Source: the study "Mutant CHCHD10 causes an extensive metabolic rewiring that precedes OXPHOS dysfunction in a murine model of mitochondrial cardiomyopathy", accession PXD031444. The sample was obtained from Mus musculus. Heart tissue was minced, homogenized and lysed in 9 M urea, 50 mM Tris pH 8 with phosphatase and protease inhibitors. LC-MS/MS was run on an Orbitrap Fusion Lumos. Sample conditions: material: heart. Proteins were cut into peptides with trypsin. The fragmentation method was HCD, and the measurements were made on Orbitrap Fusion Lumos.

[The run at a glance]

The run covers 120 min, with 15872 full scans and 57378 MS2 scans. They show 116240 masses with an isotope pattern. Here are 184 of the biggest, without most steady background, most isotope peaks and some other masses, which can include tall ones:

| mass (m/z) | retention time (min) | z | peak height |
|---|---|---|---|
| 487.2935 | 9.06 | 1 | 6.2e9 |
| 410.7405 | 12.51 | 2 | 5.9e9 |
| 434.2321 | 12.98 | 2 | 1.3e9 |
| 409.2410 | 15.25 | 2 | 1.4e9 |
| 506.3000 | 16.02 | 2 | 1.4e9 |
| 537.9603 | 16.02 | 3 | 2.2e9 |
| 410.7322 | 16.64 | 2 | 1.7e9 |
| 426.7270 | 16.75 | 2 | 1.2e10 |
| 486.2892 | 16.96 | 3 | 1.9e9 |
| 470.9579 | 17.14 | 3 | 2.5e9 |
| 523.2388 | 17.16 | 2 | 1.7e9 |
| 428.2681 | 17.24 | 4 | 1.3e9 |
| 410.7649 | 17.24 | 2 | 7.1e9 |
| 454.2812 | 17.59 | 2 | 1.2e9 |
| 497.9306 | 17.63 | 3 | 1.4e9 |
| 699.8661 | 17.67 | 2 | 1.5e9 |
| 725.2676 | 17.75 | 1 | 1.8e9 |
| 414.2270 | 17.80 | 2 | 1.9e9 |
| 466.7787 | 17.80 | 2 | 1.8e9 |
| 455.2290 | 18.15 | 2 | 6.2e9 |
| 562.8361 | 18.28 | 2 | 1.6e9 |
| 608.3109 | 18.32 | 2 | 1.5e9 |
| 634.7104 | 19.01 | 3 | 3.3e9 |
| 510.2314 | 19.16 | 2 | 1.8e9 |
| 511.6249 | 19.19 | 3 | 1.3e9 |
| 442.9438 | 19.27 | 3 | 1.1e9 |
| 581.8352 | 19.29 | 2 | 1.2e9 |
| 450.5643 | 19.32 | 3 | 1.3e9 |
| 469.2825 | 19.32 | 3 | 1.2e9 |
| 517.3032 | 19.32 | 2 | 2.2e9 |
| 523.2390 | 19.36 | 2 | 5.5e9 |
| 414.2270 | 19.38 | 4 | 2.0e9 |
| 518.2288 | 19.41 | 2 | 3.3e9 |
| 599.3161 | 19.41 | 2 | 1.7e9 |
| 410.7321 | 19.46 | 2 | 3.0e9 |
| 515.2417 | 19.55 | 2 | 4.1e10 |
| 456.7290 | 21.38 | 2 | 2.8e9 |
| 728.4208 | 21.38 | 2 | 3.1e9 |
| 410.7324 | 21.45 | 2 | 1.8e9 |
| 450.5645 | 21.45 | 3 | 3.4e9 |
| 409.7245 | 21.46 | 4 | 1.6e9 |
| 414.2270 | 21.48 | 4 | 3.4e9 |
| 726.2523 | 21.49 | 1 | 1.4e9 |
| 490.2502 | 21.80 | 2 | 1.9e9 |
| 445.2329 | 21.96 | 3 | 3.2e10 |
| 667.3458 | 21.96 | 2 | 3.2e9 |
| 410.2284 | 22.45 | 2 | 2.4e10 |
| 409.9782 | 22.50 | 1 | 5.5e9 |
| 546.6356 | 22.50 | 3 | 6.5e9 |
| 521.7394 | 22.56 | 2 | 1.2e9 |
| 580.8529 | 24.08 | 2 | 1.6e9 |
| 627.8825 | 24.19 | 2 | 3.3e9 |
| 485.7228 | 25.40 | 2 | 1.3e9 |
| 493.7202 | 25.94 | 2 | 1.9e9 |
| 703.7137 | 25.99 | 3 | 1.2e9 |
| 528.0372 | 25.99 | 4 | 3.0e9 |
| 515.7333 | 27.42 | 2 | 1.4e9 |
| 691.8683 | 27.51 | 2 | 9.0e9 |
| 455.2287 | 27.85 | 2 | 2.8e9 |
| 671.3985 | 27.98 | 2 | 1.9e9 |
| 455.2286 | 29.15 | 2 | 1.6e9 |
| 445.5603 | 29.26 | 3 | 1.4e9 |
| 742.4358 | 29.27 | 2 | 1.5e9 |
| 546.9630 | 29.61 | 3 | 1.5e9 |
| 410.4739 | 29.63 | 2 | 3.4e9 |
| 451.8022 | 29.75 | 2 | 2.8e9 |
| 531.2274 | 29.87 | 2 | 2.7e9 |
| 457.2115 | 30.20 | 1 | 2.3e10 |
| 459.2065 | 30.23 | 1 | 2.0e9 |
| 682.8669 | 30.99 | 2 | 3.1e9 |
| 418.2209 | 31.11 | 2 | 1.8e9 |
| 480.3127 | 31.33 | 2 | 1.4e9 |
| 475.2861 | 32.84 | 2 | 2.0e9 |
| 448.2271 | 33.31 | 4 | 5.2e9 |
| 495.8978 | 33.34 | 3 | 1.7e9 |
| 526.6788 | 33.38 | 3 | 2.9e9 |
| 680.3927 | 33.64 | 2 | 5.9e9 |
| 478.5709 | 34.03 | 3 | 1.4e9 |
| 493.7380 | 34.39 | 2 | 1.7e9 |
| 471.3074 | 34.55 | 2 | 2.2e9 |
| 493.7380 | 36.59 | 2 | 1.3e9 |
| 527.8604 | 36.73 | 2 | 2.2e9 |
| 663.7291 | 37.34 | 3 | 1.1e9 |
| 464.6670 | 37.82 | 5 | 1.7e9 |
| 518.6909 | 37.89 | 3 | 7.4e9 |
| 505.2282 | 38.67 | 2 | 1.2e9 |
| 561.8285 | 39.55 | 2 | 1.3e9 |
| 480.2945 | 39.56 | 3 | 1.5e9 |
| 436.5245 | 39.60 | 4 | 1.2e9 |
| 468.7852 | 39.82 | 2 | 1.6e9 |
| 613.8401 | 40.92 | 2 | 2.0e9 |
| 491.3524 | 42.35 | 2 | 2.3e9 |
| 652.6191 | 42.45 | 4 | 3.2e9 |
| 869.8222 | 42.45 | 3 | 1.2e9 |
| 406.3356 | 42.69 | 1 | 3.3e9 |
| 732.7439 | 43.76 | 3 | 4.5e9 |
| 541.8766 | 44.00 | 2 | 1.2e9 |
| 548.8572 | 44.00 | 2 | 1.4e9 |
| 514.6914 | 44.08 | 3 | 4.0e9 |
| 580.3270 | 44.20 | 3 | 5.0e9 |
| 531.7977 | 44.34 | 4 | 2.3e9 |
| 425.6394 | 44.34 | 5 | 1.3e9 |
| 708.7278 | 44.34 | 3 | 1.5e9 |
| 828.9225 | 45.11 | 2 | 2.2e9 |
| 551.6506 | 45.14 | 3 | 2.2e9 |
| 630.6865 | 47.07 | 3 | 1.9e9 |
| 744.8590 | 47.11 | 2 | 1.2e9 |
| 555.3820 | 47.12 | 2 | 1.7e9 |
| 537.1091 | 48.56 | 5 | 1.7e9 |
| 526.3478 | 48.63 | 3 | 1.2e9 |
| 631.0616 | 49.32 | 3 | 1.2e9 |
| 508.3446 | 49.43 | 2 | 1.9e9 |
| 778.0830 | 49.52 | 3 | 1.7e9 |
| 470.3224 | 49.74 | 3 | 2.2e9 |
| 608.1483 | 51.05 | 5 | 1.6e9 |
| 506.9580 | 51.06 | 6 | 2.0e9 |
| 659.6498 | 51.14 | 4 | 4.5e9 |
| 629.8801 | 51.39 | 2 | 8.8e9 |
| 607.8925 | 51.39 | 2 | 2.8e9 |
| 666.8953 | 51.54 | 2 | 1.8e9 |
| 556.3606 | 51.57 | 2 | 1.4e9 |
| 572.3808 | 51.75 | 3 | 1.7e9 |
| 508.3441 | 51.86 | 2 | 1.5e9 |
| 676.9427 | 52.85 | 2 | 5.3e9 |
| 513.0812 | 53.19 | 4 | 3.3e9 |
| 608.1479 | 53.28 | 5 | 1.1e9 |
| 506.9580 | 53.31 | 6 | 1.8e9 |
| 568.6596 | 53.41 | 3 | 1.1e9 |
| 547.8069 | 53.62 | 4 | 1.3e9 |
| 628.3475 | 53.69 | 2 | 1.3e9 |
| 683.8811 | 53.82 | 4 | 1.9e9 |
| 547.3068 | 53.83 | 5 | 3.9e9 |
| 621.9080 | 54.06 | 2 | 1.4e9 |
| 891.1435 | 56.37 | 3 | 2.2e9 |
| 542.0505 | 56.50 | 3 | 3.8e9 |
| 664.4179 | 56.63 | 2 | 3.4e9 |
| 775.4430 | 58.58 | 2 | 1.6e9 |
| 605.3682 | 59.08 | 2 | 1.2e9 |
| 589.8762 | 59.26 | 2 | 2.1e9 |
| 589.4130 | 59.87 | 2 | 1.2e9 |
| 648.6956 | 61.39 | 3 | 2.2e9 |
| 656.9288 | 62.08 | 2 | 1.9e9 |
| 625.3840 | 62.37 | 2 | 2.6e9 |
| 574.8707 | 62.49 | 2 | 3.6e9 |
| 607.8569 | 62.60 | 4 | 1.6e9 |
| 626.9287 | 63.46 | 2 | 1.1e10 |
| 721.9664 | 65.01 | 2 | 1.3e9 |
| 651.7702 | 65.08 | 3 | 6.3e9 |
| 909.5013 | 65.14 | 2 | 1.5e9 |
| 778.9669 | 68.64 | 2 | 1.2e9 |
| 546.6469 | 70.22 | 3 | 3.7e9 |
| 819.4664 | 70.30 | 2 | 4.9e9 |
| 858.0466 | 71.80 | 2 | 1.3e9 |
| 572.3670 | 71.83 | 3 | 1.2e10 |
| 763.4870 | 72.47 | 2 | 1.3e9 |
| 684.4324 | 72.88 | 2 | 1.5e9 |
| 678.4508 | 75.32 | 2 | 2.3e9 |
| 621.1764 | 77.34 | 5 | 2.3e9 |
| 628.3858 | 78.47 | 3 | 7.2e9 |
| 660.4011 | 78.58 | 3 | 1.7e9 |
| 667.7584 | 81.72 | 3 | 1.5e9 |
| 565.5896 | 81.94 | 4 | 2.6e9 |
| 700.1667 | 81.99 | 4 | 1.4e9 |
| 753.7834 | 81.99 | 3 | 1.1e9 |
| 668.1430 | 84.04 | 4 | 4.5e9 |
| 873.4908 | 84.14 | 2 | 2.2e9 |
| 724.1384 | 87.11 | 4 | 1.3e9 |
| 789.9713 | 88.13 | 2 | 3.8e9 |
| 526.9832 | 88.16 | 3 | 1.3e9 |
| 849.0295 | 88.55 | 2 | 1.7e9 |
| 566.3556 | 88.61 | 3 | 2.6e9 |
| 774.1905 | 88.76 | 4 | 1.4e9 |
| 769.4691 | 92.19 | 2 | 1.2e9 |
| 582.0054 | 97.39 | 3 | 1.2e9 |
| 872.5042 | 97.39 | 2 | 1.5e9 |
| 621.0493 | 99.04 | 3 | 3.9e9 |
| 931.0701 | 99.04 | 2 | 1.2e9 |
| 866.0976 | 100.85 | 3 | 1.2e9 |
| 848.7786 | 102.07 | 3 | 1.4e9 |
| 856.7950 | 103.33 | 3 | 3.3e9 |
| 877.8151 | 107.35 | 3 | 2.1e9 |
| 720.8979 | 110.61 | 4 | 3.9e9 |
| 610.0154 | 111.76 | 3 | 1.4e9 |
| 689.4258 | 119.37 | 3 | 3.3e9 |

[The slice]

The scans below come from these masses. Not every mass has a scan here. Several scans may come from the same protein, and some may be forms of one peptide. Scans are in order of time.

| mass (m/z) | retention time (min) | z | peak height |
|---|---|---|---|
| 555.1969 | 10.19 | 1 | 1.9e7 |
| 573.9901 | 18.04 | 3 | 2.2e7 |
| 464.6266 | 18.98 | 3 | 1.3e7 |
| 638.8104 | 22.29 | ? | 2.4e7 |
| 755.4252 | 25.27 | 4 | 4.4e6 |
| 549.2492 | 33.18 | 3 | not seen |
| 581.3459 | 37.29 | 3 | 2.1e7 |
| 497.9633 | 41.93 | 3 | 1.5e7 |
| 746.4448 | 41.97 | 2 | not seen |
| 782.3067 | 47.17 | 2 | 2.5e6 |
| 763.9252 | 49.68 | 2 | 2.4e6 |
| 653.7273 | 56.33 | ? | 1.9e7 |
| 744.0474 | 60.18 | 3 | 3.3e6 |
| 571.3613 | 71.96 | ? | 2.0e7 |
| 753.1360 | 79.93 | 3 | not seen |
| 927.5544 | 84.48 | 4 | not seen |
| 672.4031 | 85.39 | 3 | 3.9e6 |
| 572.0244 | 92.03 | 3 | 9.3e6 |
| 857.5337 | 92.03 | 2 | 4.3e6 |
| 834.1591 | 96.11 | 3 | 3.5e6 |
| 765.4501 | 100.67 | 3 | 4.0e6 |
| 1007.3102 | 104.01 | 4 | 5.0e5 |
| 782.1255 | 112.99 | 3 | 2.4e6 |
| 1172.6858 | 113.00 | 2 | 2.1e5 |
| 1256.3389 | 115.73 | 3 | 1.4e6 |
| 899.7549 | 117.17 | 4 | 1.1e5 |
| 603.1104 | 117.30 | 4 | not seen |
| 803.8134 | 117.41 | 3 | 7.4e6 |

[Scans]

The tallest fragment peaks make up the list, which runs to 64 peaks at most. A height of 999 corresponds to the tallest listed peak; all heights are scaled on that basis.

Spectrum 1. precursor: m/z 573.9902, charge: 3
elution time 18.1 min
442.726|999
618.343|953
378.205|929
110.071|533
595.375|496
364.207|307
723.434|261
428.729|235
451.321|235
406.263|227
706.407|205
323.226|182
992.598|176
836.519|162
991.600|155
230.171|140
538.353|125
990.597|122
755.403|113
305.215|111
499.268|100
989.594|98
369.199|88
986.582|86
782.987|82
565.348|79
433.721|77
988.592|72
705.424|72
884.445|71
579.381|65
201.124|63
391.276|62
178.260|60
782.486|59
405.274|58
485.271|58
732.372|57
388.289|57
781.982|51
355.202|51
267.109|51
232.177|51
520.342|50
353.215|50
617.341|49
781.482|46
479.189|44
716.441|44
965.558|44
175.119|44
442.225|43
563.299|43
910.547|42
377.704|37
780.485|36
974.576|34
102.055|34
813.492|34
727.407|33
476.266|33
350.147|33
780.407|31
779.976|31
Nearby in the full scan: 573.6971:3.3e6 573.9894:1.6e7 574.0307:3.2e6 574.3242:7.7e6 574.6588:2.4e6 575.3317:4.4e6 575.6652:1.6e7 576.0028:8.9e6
Peptide candidates: {"(tmtpro)-TPDHEIQGSK(tmtpro)": "confident, 99%"}
From: Myotilin (Myot, Q9JIF9)
Fragment ions:
102.055: E immonium
110.071: H immonium
267.109: int(HE)
305.215: intact tag
350.147: int(PDH)
353.215: y4-H2O^2
369.199: b4-H2O^2
378.205: b4^2
406.263: b1
433.721: b5-H2O^2
442.726: b5^2
451.321: y1
479.189: int(PDHE)
499.268: b6^2
520.342: y2-H2O
538.353: y2
563.299: b7^2
595.375: y3
618.343: b3
705.424: y4-H2O
706.407: y4-NH3
723.434: y4
727.407: a4
755.403: b4
836.519: y5
884.445: b5
965.558: y6

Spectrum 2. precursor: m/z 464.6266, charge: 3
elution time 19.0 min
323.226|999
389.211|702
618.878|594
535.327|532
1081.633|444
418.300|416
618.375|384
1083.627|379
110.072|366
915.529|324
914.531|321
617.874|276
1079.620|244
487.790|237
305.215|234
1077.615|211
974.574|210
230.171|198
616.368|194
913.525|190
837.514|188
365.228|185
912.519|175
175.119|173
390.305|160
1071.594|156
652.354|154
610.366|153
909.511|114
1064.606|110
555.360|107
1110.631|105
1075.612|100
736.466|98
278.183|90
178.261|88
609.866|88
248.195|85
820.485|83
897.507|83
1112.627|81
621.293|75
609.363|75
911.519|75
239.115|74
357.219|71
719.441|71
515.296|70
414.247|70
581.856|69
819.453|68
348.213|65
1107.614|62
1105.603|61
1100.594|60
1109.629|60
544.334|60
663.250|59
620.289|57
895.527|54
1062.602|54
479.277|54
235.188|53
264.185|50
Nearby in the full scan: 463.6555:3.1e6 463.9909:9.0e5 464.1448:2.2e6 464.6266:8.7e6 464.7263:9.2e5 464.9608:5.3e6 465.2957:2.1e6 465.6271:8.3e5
Peptide candidates: {"(tmtpro)-LHTPSTK(tmtpro)": "tentative, 55%"}
From: STE20-related kinase adapter protein beta (Stradb, Q8K4T3), if the peptide is right
Fragment ions:
110.072: H immonium
278.183: b2^2
390.305: a1
418.300: b1
479.277: y6-NH3^2
487.790: y6^2
555.360: b2
719.441: y4-NH3
736.466: y4
820.485: y5-NH3
837.514: y5
974.574: y6

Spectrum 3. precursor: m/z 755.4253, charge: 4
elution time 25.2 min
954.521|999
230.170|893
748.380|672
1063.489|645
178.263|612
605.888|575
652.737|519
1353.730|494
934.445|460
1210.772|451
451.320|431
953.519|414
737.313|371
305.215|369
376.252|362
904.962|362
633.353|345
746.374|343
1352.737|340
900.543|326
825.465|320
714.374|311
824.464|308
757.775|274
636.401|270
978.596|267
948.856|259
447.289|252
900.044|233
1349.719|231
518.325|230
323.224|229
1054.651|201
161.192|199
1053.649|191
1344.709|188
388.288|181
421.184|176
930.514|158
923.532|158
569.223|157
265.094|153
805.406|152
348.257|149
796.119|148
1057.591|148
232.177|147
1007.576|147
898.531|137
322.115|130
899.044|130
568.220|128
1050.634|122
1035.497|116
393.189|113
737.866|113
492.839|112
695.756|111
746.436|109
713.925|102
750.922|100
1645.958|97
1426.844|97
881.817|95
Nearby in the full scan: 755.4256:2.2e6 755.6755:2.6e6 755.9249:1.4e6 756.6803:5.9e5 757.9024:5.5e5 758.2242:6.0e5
Peptide candidates: {"(tmtpro)-AAADDGEEPK(tmtpro)SEPETK(tmtpro)K(tmtpro)": "confident, 99%"}
From: DNA repair nuclease/redox regulator APEX1 (Apex1, P28352)
Fragment ions:
305.215: intact tag
348.257: a1
376.252: b1
447.289: b2
451.320: y1
492.839: y3^2
518.325: b3
605.888: y5^2
633.353: b4
652.737: y9^3
695.756: y10^3
713.925: y7^2
746.436: int(EPK(tmtpro)S)
748.380: b5
750.922: precursor-H2O^4
757.775: y12^3
796.119: y13^3
805.406: b6
881.817: y16^3
904.962: b12^2
934.445: b7
978.596: y9^2
1035.497: a8
1063.489: b8
1210.772: y5
1426.844: y7

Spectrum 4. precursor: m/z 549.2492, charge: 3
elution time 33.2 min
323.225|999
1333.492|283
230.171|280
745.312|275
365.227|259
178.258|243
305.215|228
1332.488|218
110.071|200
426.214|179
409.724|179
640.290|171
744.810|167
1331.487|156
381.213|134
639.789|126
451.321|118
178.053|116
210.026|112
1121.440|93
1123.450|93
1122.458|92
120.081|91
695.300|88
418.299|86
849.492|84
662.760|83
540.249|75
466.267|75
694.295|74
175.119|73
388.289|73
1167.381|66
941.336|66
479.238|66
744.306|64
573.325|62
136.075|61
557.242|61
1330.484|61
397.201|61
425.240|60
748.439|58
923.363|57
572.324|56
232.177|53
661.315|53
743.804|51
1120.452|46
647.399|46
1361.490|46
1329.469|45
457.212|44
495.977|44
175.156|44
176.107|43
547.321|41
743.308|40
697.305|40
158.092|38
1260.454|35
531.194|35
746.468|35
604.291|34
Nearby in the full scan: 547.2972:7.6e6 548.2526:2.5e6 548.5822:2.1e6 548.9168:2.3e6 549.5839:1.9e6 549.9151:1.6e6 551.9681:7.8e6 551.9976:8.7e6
Peptide candidates: none found

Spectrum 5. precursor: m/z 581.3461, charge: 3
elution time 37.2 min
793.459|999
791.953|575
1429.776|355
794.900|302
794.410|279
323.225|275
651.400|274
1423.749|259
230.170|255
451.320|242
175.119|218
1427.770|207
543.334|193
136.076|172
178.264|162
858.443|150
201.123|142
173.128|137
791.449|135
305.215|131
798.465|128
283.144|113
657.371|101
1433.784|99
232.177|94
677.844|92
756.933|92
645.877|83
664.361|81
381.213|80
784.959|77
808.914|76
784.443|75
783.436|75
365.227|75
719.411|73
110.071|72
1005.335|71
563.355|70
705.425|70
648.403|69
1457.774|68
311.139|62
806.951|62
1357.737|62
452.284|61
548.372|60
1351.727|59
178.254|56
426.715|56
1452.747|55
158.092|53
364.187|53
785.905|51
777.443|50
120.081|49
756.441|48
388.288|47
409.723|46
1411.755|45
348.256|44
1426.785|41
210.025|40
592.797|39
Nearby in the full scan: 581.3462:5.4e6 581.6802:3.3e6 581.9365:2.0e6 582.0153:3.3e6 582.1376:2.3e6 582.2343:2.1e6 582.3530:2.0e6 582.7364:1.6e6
Peptide candidates: {"(tmtpro)-FK(tmtpro)GGSPLNTGR": "fairly confident, 90%"}
From: Collagen alpha-3(VI) chain (Col6a3, E9PWQ3)
Fragment ions:
120.081: F immonium
158.092: y1-NH3
175.119: y1
305.215: intact tag
364.187: y7-NH3^2
452.284: b1
543.334: b5^2
645.877: y10^2
648.403: b7^2
657.371: y6
705.425: b8^2
858.443: y9

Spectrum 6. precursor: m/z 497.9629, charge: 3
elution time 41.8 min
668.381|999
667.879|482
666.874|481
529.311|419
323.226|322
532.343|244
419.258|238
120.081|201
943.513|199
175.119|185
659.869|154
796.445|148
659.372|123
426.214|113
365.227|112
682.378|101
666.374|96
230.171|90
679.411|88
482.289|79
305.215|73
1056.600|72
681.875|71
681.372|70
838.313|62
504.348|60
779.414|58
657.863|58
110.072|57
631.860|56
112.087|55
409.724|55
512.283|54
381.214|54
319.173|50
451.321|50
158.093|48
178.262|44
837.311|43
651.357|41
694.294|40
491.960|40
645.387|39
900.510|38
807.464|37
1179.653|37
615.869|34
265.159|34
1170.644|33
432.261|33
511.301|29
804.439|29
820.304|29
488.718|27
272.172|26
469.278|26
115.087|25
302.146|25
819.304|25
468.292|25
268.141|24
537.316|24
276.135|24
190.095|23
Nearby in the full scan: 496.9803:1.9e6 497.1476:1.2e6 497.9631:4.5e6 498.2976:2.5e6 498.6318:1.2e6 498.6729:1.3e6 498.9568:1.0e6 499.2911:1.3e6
Peptide candidates: {"(tmtpro)-NIFQRPLGSR": "confident, 99%"}
From: Collagen alpha-3(VI) chain (Col6a3, E9PWQ3)
Fragment ions:
112.087: R-NH3 immonium
120.081: F immonium
158.093: y1-NH3
175.119: y1
265.159: y5^2
276.135: int(FQ)
302.146: y3-NH3
305.215: intact tag
319.173: y3
419.258: b1
432.261: y4
482.289: b5^2
491.960: precursor-H2O^3
504.348: a2
511.301: y5-H2O
512.283: y5-NH3
529.311: y5
532.343: b2
537.316: y9^2
615.869: b8^2
668.381: y6-NH3
679.411: b3
796.445: y7-NH3
807.464: b4
943.513: y8-NH3
1056.600: y9-NH3

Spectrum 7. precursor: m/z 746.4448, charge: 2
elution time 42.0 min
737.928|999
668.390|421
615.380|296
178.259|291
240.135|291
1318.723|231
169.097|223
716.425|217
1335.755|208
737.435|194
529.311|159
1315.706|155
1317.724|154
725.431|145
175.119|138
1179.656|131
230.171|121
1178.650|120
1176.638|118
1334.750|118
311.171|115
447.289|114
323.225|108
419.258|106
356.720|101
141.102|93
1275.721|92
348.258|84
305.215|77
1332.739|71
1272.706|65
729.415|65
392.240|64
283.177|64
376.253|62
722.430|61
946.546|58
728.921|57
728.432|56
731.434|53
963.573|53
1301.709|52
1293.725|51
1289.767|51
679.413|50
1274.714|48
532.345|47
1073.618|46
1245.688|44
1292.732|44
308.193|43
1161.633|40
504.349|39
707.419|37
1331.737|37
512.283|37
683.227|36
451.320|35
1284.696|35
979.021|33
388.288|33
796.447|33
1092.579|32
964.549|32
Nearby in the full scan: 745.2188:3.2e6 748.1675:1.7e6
Same neutral mass as scan 6, at another charge and at about the same time. Recurring here: scan 6's b1, b2, b3, y1 and y5.
Peptide candidates: {"(tmtpro)-NIFQRPLGSR": "confident, 98%"}
From: Collagen alpha-3(VI) chain (Col6a3, E9PWQ3)
Fragment ions:
175.119: y1
305.215: intact tag
419.258: b1
504.349: a2
512.283: y5-NH3
529.311: y5
532.345: b2
668.390: y6-NH3
679.413: b3
737.435: precursor-H2O^2
737.928: precursor-NH3^2
796.447: y7-NH3
946.546: b5-NH3
963.573: b5
1073.618: y9

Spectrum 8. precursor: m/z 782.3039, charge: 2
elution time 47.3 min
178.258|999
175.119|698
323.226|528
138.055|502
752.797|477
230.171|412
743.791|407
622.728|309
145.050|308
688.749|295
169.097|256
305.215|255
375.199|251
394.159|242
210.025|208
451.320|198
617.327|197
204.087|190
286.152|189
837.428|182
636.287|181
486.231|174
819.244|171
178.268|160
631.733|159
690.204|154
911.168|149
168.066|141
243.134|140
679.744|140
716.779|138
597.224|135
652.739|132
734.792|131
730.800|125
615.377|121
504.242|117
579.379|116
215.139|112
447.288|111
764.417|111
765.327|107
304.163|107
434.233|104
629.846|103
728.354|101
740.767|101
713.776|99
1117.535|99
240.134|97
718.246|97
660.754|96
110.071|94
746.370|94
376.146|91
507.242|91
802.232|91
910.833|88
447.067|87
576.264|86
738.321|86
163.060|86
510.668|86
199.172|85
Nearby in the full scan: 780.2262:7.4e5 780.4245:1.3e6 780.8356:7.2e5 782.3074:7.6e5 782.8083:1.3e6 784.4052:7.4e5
Peptide candidates: unknown

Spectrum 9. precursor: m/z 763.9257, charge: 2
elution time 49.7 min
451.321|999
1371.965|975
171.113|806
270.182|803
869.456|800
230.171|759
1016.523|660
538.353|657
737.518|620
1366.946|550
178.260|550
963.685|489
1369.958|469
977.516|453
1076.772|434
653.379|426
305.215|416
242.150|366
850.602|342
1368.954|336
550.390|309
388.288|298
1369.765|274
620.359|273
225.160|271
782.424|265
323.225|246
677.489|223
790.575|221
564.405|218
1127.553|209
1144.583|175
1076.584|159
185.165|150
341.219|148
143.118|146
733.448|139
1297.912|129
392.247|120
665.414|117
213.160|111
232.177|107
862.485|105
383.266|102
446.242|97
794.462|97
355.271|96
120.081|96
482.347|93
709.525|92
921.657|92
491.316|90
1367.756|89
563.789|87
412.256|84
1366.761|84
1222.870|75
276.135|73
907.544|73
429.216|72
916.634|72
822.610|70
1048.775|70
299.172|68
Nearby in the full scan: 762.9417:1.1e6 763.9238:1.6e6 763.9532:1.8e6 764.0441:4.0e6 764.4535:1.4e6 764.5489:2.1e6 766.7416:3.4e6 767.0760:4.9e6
Peptide candidates: {"VAVIQFSEDSK(tmtpro)": "confident, 99%"}
From: Collagen alpha-3(VI) chain (Col6a3, E9PWQ3)
Fragment ions:
120.081: F immonium
143.118: a2
171.113: b2
270.182: b3
305.215: intact tag
341.219: int(VIQ)
355.271: a4
383.266: b4
412.256: int(AVIQ)
451.321: y1
538.353: y2
563.789: y7-H2O^2
653.379: y3
782.424: y4
869.456: y5
1016.523: y6
1127.553: y7-NH3
1144.583: y7

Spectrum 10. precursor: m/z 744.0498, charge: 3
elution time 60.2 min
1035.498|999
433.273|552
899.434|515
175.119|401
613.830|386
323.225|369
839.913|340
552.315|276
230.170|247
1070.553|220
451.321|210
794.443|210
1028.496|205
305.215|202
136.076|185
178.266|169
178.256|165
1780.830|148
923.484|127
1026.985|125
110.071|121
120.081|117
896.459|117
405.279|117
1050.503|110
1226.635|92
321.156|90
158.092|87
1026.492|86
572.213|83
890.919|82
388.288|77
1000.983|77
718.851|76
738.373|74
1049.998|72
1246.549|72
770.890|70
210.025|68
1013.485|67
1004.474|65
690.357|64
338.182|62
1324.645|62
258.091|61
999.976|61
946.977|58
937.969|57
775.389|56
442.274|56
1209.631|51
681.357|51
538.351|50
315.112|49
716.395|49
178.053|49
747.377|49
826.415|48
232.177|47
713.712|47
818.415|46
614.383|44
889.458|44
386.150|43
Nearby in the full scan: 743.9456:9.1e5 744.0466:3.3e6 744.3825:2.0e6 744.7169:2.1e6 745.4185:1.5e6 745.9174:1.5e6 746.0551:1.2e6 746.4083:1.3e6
Peptide candidates: {"(tmtpro)-QPC(cam)GAADRFELELTYR": "confident, 99%"}
From: Aminopeptidase B (Rnpep, Q8VCT3)
Fragment ions:
120.081: F immonium
136.076: Y immonium
158.092: y1-NH3
175.119: y1
258.091: int(PC(cam))
305.215: intact tag
315.112: int(PC(cam)G)
321.156: y2-NH3
338.182: y2
386.150: int(PC(cam)GA)
405.279: a1
433.273: b1
552.315: y4
572.213: int(PC(cam)GAAD)
613.830: y9^2
681.357: y5
690.357: b3
718.851: b10^2
738.373: precursor-NH3^3
747.377: b4
770.890: y13^2
775.389: b11^2
794.443: y6
818.415: b5
839.913: b12^2
889.458: b6
890.919: y15-NH3^2
896.459: b13^2
899.434: y15^2
923.484: y7
937.969: b14-H2O^2
946.977: b14^2
1004.474: b7
1070.553: y8
1209.631: y9-NH3
1324.645: y10-NH3
1780.830: y15-NH3

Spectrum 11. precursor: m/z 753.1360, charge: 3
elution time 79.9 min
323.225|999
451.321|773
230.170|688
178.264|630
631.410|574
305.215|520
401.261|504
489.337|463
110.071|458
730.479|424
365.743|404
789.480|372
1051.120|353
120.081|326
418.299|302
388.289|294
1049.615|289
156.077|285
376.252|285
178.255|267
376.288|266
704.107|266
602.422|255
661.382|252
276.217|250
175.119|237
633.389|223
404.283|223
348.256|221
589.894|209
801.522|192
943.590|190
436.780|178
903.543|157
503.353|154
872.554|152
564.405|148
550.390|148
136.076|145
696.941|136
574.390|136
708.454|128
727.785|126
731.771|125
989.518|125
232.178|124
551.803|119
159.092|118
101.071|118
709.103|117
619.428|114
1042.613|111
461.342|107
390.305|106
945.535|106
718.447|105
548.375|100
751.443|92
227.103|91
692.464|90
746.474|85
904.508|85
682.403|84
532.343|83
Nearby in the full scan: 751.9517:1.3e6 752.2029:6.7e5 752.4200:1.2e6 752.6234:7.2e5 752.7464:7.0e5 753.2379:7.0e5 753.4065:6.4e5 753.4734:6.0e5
Peptide candidates: unidentified

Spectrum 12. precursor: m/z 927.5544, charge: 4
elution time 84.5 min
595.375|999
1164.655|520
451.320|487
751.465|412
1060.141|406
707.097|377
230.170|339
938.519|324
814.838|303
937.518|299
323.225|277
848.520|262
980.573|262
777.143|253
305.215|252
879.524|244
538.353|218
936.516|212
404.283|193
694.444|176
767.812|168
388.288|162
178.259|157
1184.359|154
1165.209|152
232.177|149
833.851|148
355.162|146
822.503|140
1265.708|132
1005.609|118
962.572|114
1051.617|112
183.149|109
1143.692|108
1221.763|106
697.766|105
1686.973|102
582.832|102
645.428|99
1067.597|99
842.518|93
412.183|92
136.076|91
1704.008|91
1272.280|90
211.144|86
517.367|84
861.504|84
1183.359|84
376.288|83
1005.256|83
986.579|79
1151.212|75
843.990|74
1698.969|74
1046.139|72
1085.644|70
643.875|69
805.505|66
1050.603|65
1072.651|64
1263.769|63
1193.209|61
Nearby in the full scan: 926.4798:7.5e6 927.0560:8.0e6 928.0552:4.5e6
Peptide candidates: {"(tmtpro)-VIQLNREELSSLK(tmtpro)PILTPSTGAGVGSK(tmtpro)": "confident, 99%"}
From: Collagen alpha-3(VI) chain (Col6a3, E9PWQ3)
Fragment ions:
183.149: int(PI-CO)
211.144: int(PI)
305.215: intact tag
376.288: a1
404.283: b1
451.320: y1
517.367: b2
538.353: y2
582.832: y10^2
595.375: y3
643.875: b8^2
645.428: b3
694.444: y4
707.097: b13^3
751.465: y5
777.143: b15^3
814.838: b16^3
822.503: y6
843.990: b12^2
848.520: b17^3
879.524: y7
962.572: b21^3
980.573: y8
1005.256: b23^3
1060.141: b13^2
1067.597: y9
1164.655: y10
1165.209: b15^2
1221.763: b16^2
1263.769: b17-NH3^2
1265.708: y11
1272.280: b17^2
1686.973: b12

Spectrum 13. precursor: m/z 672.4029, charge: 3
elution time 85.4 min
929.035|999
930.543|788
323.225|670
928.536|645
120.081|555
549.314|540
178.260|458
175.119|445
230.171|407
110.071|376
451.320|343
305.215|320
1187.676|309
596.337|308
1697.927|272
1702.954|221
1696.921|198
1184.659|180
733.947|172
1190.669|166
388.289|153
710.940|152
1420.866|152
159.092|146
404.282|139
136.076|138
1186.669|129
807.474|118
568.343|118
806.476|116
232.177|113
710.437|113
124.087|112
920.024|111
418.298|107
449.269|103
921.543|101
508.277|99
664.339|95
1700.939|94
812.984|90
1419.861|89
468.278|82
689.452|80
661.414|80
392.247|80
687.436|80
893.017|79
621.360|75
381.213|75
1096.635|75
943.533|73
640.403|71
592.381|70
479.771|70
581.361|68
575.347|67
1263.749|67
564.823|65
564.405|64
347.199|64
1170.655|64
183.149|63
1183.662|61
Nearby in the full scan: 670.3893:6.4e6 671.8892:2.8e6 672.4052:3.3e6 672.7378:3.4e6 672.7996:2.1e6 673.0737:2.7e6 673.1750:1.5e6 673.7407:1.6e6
Peptide candidates: {"(tmtpro)-SGFPLLK(tmtpro)DFVQR": "confident, 99%"}
From: Collagen alpha-3(VI) chain (Col6a3, E9PWQ3)
Fragment ions:
120.081: F immonium
175.119: y1
305.215: intact tag
392.247: b1
449.269: b2
549.314: y4
568.343: a3
596.337: b3
664.339: y5
710.437: y9^2
710.940: y9^2+i
733.947: b8^2
806.476: b5
807.474: b9^2
1096.635: y6
1419.861: y9
1420.866: y9+i

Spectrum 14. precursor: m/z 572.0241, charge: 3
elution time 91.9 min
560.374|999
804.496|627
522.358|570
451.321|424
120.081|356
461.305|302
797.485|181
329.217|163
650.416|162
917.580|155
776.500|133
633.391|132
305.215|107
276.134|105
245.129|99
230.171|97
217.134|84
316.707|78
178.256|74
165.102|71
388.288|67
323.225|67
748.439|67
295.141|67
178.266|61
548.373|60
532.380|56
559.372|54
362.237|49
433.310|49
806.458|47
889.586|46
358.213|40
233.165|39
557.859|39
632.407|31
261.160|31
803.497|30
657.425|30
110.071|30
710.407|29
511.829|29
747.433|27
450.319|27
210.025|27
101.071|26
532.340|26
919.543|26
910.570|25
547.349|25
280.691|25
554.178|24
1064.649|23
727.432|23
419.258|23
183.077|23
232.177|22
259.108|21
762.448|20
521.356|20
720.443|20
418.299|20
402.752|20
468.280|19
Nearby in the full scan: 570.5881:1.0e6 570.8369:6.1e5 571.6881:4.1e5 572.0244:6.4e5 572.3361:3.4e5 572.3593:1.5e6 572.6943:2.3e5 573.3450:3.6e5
Peptide candidates: {"(tmtpro)-GVVPFIFQAK(tmtpro)": "confident, 99%"}
From: Collagen alpha-3(VI) chain (Col6a3, E9PWQ3)
Fragment ions:
101.071: Q immonium
120.081: F immonium
217.134: int(PF-CO)
233.165: int(FI-CO)
245.129: int(PF)
261.160: int(FI)
276.134: int(FQ)
305.215: intact tag
358.213: int(PFI)
362.237: b1
433.310: a2
451.321: y1
461.305: b2
522.358: y2
532.380: a3
560.374: b3
632.407: y3-H2O
633.391: y3-NH3
650.416: y3
657.425: b4
776.500: a5
797.485: y4
804.496: b5
889.586: a6
910.570: y5
917.580: b6
1064.649: b7

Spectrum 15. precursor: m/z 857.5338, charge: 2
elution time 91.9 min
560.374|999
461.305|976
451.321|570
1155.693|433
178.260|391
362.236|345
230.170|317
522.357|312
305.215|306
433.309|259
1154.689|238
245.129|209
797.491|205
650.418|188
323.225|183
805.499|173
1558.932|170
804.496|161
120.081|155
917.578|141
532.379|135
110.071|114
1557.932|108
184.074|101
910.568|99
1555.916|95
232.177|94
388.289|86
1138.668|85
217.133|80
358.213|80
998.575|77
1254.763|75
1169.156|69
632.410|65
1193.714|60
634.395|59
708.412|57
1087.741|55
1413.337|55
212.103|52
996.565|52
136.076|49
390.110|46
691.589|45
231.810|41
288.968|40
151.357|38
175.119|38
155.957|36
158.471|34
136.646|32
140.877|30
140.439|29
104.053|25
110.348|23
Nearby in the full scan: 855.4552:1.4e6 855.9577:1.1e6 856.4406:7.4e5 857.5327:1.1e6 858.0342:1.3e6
The same neutral mass as scan 14, in a different charge state and at about the same time. Shared peaks include that scan's b3, b5, b6, y1, y2, y3, y4 and y5.
Peptide candidates: {"(tmtpro)-GVVPFIFQAK(tmtpro)": "confident, 99%"}
From: Collagen alpha-3(VI) chain (Col6a3, E9PWQ3)
Fragment ions:
120.081: F immonium
217.133: int(PF-CO)
245.129: int(PF)
305.215: intact tag
358.213: int(PFI)
362.236: b1
433.309: a2
451.321: y1
461.305: b2
522.357: y2
532.379: a3
560.374: b3
632.410: y3-H2O
650.418: y3
797.491: y4
804.496: b5
910.568: y5
917.578: b6
1154.689: y7

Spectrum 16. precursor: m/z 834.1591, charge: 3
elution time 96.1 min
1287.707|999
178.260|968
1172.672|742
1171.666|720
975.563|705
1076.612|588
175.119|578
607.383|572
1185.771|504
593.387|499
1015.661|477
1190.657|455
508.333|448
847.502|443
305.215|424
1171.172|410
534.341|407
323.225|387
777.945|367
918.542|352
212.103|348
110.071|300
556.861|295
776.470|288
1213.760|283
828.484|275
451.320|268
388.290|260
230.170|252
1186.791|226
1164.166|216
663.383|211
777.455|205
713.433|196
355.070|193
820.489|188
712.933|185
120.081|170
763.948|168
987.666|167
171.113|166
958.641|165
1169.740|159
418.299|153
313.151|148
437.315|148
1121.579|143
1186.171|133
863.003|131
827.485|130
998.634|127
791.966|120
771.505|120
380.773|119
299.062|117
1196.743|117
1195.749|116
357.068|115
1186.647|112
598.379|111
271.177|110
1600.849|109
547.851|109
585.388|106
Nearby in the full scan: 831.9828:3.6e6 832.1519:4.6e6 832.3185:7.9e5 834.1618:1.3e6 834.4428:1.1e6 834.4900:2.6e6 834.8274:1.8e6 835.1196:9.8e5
Peptide candidates: {"(tmtpro)-RLTLLGGPTPNTGAALEFVLR": "confident, 98%"}
From: Collagen alpha-3(VI) chain (Col6a3, E9PWQ3)
Fragment ions:
120.081: F immonium
171.113: int(LG)
175.119: y1
212.103: int(PN)
271.177: y2-NH3
305.215: intact tag
313.151: int(TPN)
508.333: b7^2
534.341: y4
547.851: b8-H2O^2
556.861: b8^2
598.379: b9-H2O^2
607.383: b9^2
663.383: y5
712.933: b11^2
713.433: b11^2+i
771.505: b4-NH3
776.470: y6
791.966: b13^2
827.485: b14^2
828.484: precursor-NH3^3
847.502: y7
863.003: b15^2
918.542: y8
958.641: b6
975.563: y9
987.666: a7
998.634: b7-NH3
1015.661: b7
1076.612: y10
1185.771: a9
1190.657: y11
1195.749: b9-H2O
1196.743: b9-NH3
1213.760: b9
1287.707: y12

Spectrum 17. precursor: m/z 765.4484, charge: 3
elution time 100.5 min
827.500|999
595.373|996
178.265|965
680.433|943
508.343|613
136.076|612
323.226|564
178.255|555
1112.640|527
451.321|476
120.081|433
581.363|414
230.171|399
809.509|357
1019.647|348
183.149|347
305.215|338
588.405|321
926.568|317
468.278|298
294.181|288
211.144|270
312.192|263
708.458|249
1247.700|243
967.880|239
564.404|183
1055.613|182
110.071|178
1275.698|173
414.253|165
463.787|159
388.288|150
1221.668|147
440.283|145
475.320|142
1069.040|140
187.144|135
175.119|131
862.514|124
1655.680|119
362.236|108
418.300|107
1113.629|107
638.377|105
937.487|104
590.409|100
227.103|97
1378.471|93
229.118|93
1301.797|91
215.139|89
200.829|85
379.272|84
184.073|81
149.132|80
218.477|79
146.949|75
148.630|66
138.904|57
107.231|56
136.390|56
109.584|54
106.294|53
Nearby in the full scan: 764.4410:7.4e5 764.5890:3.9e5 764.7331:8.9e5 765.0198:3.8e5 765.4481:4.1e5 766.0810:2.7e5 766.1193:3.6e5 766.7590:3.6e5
Peptide candidates: {"(tmtpro)-YIVFVEGYPLTISGK(tmtpro)": "confident, 99%"}
From: Medium-chain acyl-CoA ligase ACSF2, mitochondrial (Acsf2, Q8VCW8)
Fragment ions:
120.081: F immonium
136.076: Y immonium
183.149: int(PL-CO)
187.144: int(LT-CO)
211.144: int(PL)
215.139: int(LT)
229.118: int(VE)
294.181: int(PLT-H2O)
305.215: intact tag
312.192: int(PLT)
440.283: a1
451.321: y1
468.278: b1
508.343: y2
581.363: b2
595.373: y3
680.433: b3
708.458: y4
809.509: y5
827.500: b4
926.568: b5
1019.647: y7
1055.613: b6
1112.640: b7
1247.700: a8
1275.698: b8

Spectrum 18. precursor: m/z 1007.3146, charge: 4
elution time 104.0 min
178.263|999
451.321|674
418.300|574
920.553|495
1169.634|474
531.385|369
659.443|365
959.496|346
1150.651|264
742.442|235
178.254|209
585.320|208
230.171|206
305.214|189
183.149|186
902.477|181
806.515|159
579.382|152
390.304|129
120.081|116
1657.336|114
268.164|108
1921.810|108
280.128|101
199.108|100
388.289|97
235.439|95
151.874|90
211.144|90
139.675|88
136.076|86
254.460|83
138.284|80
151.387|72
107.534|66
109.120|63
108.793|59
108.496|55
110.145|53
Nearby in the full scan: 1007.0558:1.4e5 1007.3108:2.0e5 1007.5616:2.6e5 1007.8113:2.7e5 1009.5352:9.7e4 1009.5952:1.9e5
Peptide candidates: {"(tmtpro)-IIQFNPGPDK(tmtpro)YFTLGLPTGSTPLGC(cam)YQK(tmtpro) selected as M+1": "fairly confident, 90%"}
From: Glucosamine-6-phosphate deaminase 1 (Gnpda1, O88958)
Fragment ions:
120.081: F immonium
136.076: Y immonium
183.149: int(LP-CO)
199.108: int(PT)
211.144: int(LP)
268.164: int(GLP)
305.214: intact tag
390.304: a1
418.300: b1
451.321: y1
531.385: b2
579.382: y2
585.320: y7^2
659.443: b3
742.442: y3
806.515: b4
902.477: y4
920.553: b5
959.496: y5
1150.651: b15^2
1169.634: y7

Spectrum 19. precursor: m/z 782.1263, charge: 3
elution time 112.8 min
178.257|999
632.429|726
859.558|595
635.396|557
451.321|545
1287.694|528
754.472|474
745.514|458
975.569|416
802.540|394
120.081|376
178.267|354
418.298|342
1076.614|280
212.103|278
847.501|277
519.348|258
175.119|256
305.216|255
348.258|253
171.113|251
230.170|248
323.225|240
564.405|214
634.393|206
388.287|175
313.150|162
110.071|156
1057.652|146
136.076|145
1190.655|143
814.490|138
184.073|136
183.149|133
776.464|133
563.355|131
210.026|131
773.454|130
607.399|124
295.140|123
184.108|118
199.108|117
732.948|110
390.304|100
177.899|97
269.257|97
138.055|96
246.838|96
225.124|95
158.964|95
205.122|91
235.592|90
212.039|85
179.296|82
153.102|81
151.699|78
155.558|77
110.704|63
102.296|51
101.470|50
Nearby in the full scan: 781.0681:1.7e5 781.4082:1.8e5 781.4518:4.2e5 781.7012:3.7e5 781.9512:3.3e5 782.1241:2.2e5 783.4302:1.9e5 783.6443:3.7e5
Compared with scan 16, the neutral mass is about 156.10 Da lighter. The peaks in common include scan 16's y1, y6, y7, y9, y10, y11 and y12. Shifted by that mass: scan 16's b6 to 802.540 (b5 here), b7 to 859.558 (b6 here), b9 to 1057.652 (b8 here).
Peptide candidates: {"(tmtpro)-LTLLGGPTPNTGAALEFVLR": "confident, 99%"}
From: Collagen alpha-3(VI) chain (Col6a3, E9PWQ3)
Fragment ions:
120.081: F immonium
175.119: y1
212.103: int(GGP)
295.140: int(TPN-H2O)
305.216: intact tag
313.150: int(TPN)
390.304: a1
418.298: b1
519.348: b2
632.429: b3
745.514: b4
776.464: y6
802.540: b5
847.501: y7
859.558: b6
975.569: y9
1057.652: b8
1076.614: y10
1190.655: y11
1287.694: y12

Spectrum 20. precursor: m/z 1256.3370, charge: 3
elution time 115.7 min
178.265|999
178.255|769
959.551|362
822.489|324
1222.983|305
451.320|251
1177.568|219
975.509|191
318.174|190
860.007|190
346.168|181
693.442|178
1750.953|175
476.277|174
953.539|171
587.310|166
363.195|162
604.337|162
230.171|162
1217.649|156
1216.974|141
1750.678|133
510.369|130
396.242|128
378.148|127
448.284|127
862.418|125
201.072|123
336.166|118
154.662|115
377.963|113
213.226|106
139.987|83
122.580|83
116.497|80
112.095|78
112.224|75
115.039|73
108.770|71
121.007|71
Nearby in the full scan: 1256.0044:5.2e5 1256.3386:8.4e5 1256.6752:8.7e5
Peptide candidates: no confident match

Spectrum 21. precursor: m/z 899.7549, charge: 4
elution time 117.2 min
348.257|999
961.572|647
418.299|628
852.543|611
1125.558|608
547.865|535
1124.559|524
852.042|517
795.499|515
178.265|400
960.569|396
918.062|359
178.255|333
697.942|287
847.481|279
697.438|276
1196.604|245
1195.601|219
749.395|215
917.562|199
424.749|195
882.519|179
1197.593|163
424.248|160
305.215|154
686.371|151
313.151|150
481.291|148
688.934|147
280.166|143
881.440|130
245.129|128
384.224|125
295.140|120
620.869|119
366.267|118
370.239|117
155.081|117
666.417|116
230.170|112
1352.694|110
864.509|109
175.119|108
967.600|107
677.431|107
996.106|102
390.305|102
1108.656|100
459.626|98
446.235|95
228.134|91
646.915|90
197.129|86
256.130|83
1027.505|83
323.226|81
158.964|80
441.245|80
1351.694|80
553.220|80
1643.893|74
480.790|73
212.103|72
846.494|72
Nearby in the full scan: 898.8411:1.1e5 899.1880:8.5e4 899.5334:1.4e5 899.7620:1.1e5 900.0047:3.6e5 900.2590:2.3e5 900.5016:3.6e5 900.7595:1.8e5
Peptide candidates: {"(tmtpro)-LPFK(tmtpro)PTTPVIMVGPGTGVAPFMGFIQER": "fairly confident, 90%"}
From: NADPH--cytochrome P450 reductase (Por, P37040)
Fragment ions:
175.119: y1
212.103: int(GPG)
228.134: int(GVA)
256.130: int(PGT)
305.215: intact tag
313.151: int(GPGT)
390.305: a1
418.299: b1
547.865: b4^2
646.915: b6^2
677.431: int(PFK(tmtpro))
697.438: b7^2
697.942: b7^2+i
749.395: y6
795.499: b9^2
852.042: b10^2
852.543: b10^2+i
917.562: b11^2
918.062: b11^2+i
1027.505: y8
1124.559: y9
1125.558: y9+i
1195.601: y10
1196.604: y10+i
1351.694: y12
1352.694: y12+i

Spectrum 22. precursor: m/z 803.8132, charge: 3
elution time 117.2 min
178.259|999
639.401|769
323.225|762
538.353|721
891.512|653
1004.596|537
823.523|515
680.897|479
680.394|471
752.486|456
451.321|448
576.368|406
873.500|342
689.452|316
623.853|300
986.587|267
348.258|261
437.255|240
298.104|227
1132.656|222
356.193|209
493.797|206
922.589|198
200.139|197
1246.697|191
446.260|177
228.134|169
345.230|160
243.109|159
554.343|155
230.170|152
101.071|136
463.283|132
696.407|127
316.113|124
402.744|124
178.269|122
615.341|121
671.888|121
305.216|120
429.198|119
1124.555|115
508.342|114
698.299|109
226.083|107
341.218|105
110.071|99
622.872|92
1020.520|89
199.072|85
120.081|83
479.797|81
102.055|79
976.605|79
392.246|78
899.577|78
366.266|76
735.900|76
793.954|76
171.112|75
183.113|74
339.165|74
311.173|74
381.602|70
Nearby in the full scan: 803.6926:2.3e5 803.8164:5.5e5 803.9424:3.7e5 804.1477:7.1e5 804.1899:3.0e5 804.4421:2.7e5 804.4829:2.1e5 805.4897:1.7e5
Peptide candidates: {"(tmtpro)-SALLDSIQNLQVALTSK(tmtpro)": "confident, 99%"}
From: Collagen alpha-3(VI) chain (Col6a3, E9PWQ3)
Fragment ions:
101.071: Q immonium
171.112: int(VA)
200.139: int(NL-CO)
228.134: int(NL)
243.109: int(QN)
305.216: intact tag
341.218: int(LQV)
356.193: int(IQN)
392.246: b1
451.321: y1
463.283: b2
538.353: y2
576.368: b3
639.401: y3
689.452: b4
752.486: y4
823.523: y5
873.500: b6-H2O
891.512: b6
922.589: y6
976.605: a7
986.587: b7-H2O
1004.596: b7
1132.656: b8
1246.697: b9

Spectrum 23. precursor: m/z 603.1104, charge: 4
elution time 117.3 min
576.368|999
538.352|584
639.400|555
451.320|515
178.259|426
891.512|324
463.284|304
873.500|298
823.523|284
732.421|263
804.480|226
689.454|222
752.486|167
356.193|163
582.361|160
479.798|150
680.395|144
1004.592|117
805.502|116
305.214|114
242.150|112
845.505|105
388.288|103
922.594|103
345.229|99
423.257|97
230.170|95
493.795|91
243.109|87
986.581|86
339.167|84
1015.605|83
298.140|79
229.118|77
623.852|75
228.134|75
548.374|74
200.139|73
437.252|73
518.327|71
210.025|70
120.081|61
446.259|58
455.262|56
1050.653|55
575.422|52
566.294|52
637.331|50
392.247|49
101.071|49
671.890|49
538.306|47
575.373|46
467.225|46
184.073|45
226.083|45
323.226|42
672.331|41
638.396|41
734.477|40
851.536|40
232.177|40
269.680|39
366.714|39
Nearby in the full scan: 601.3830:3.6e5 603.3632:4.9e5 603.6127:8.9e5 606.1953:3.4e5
Same neutral mass as scan 22, in a different charge state and at about the same time. The peaks in common include scan 22's b6, b7, y1, y2, y3, y4, y5 and y6.
Peptide candidates: {"(tmtpro)-SALLDSIQNLQVALTSK(tmtpro)": "confident, 99%"}
From: Collagen alpha-3(VI) chain (Col6a3, E9PWQ3)
Fragment ions:
101.071: Q immonium
200.139: int(NL-CO)
228.134: int(NL)
229.118: int(LD)
242.150: int(IQ)
243.109: int(QN)
269.680: y2^2
305.214: intact tag
356.193: int(IQN)
392.247: b1
451.320: y1
455.262: int(NLQV)
463.284: b2
538.352: y2
548.374: a3
576.368: b3
639.400: y3
689.454: b4
734.477: y4-H2O
752.486: y4
804.480: b5
823.523: y5
873.500: b6-H2O
891.512: b6
922.594: y6
986.581: b7-H2O
1004.592: b7
1050.653: y7
Another precursor seems to contribute: (tmtpro)-ADGLAILGVLMK(tmtpro), charge 3, m/z 603.71; its peaks: y2 582.361, b5 732.421, b6 845.505, y5 851.536, b8 1015.605

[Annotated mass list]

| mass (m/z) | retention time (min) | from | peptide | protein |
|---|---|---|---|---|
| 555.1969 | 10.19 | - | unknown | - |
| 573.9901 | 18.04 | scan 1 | (tmtpro)-TPDHEIQGSK(tmtpro) | Myot |
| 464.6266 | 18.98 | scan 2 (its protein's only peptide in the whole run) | (tmtpro)-LHTPSTK(tmtpro) (uncertain) | Stradb, if the peptide is right (rests on one peptide) |
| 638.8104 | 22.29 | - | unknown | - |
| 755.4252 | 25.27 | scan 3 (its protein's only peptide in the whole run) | (tmtpro)-AAADDGEEPK(tmtpro)SEPETK(tmtpro)K(tmtpro) | Apex1 (rests on one peptide) |
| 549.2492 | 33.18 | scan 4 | unknown | - |
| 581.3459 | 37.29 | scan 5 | (tmtpro)-FK(tmtpro)GGSPLNTGR | Col6a3 |
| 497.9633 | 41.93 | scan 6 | (tmtpro)-NIFQRPLGSR | Col6a3 |
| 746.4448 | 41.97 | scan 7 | (tmtpro)-NIFQRPLGSR | Col6a3 |
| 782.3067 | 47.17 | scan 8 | unknown | - |
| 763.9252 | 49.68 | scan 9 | VAVIQFSEDSK(tmtpro) | Col6a3 |
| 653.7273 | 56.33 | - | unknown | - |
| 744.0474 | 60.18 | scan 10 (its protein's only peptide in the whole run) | (tmtpro)-QPC(cam)GAADRFELELTYR | Rnpep (rests on one peptide) |
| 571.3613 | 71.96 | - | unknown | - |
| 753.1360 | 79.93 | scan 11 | unknown | - |
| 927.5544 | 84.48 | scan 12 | (tmtpro)-VIQLNREELSSLK(tmtpro)PILTPSTGAGVGSK(tmtpro) | Col6a3 |
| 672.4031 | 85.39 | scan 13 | (tmtpro)-SGFPLLK(tmtpro)DFVQR | Col6a3 |
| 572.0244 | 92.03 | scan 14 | (tmtpro)-GVVPFIFQAK(tmtpro) | Col6a3 |
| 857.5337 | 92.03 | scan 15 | (tmtpro)-GVVPFIFQAK(tmtpro) | Col6a3 |
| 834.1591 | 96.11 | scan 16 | (tmtpro)-RLTLLGGPTPNTGAALEFVLR | Col6a3 |
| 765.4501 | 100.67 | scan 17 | (tmtpro)-YIVFVEGYPLTISGK(tmtpro) | Acsf2 |
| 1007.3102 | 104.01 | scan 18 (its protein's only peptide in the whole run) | (tmtpro)-IIQFNPGPDK(tmtpro)YFTLGLPTGSTPLGC(cam)YQK(tmtpro) selected as M+1 | Gnpda1 (rests on one peptide) |
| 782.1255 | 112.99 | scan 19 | (tmtpro)-LTLLGGPTPNTGAALEFVLR | Col6a3 |
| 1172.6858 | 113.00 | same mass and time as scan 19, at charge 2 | (tmtpro)-LTLLGGPTPNTGAALEFVLR | Col6a3 |
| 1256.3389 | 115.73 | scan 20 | unknown | - |
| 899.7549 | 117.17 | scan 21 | (tmtpro)-LPFK(tmtpro)PTTPVIMVGPGTGVAPFMGFIQER | Por |
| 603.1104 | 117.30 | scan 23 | (tmtpro)-SALLDSIQNLQVALTSK(tmtpro) | Col6a3 |
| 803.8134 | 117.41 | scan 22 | (tmtpro)-SALLDSIQNLQVALTSK(tmtpro) | Col6a3 |

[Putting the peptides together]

- Scans 5, 6, 7, 9, 12, 13, 14, 15, 16, 19, 22 and 23: 9 peptides of Collagen alpha-3(VI) chain (Col6a3, E9PWQ3). These scans cover residues 966-975, 1039-1050, 1094-1114, 1202-1228, 1268-1278, 1319-1328, 1505-1515 and 2464-2480 of its 3284 residues.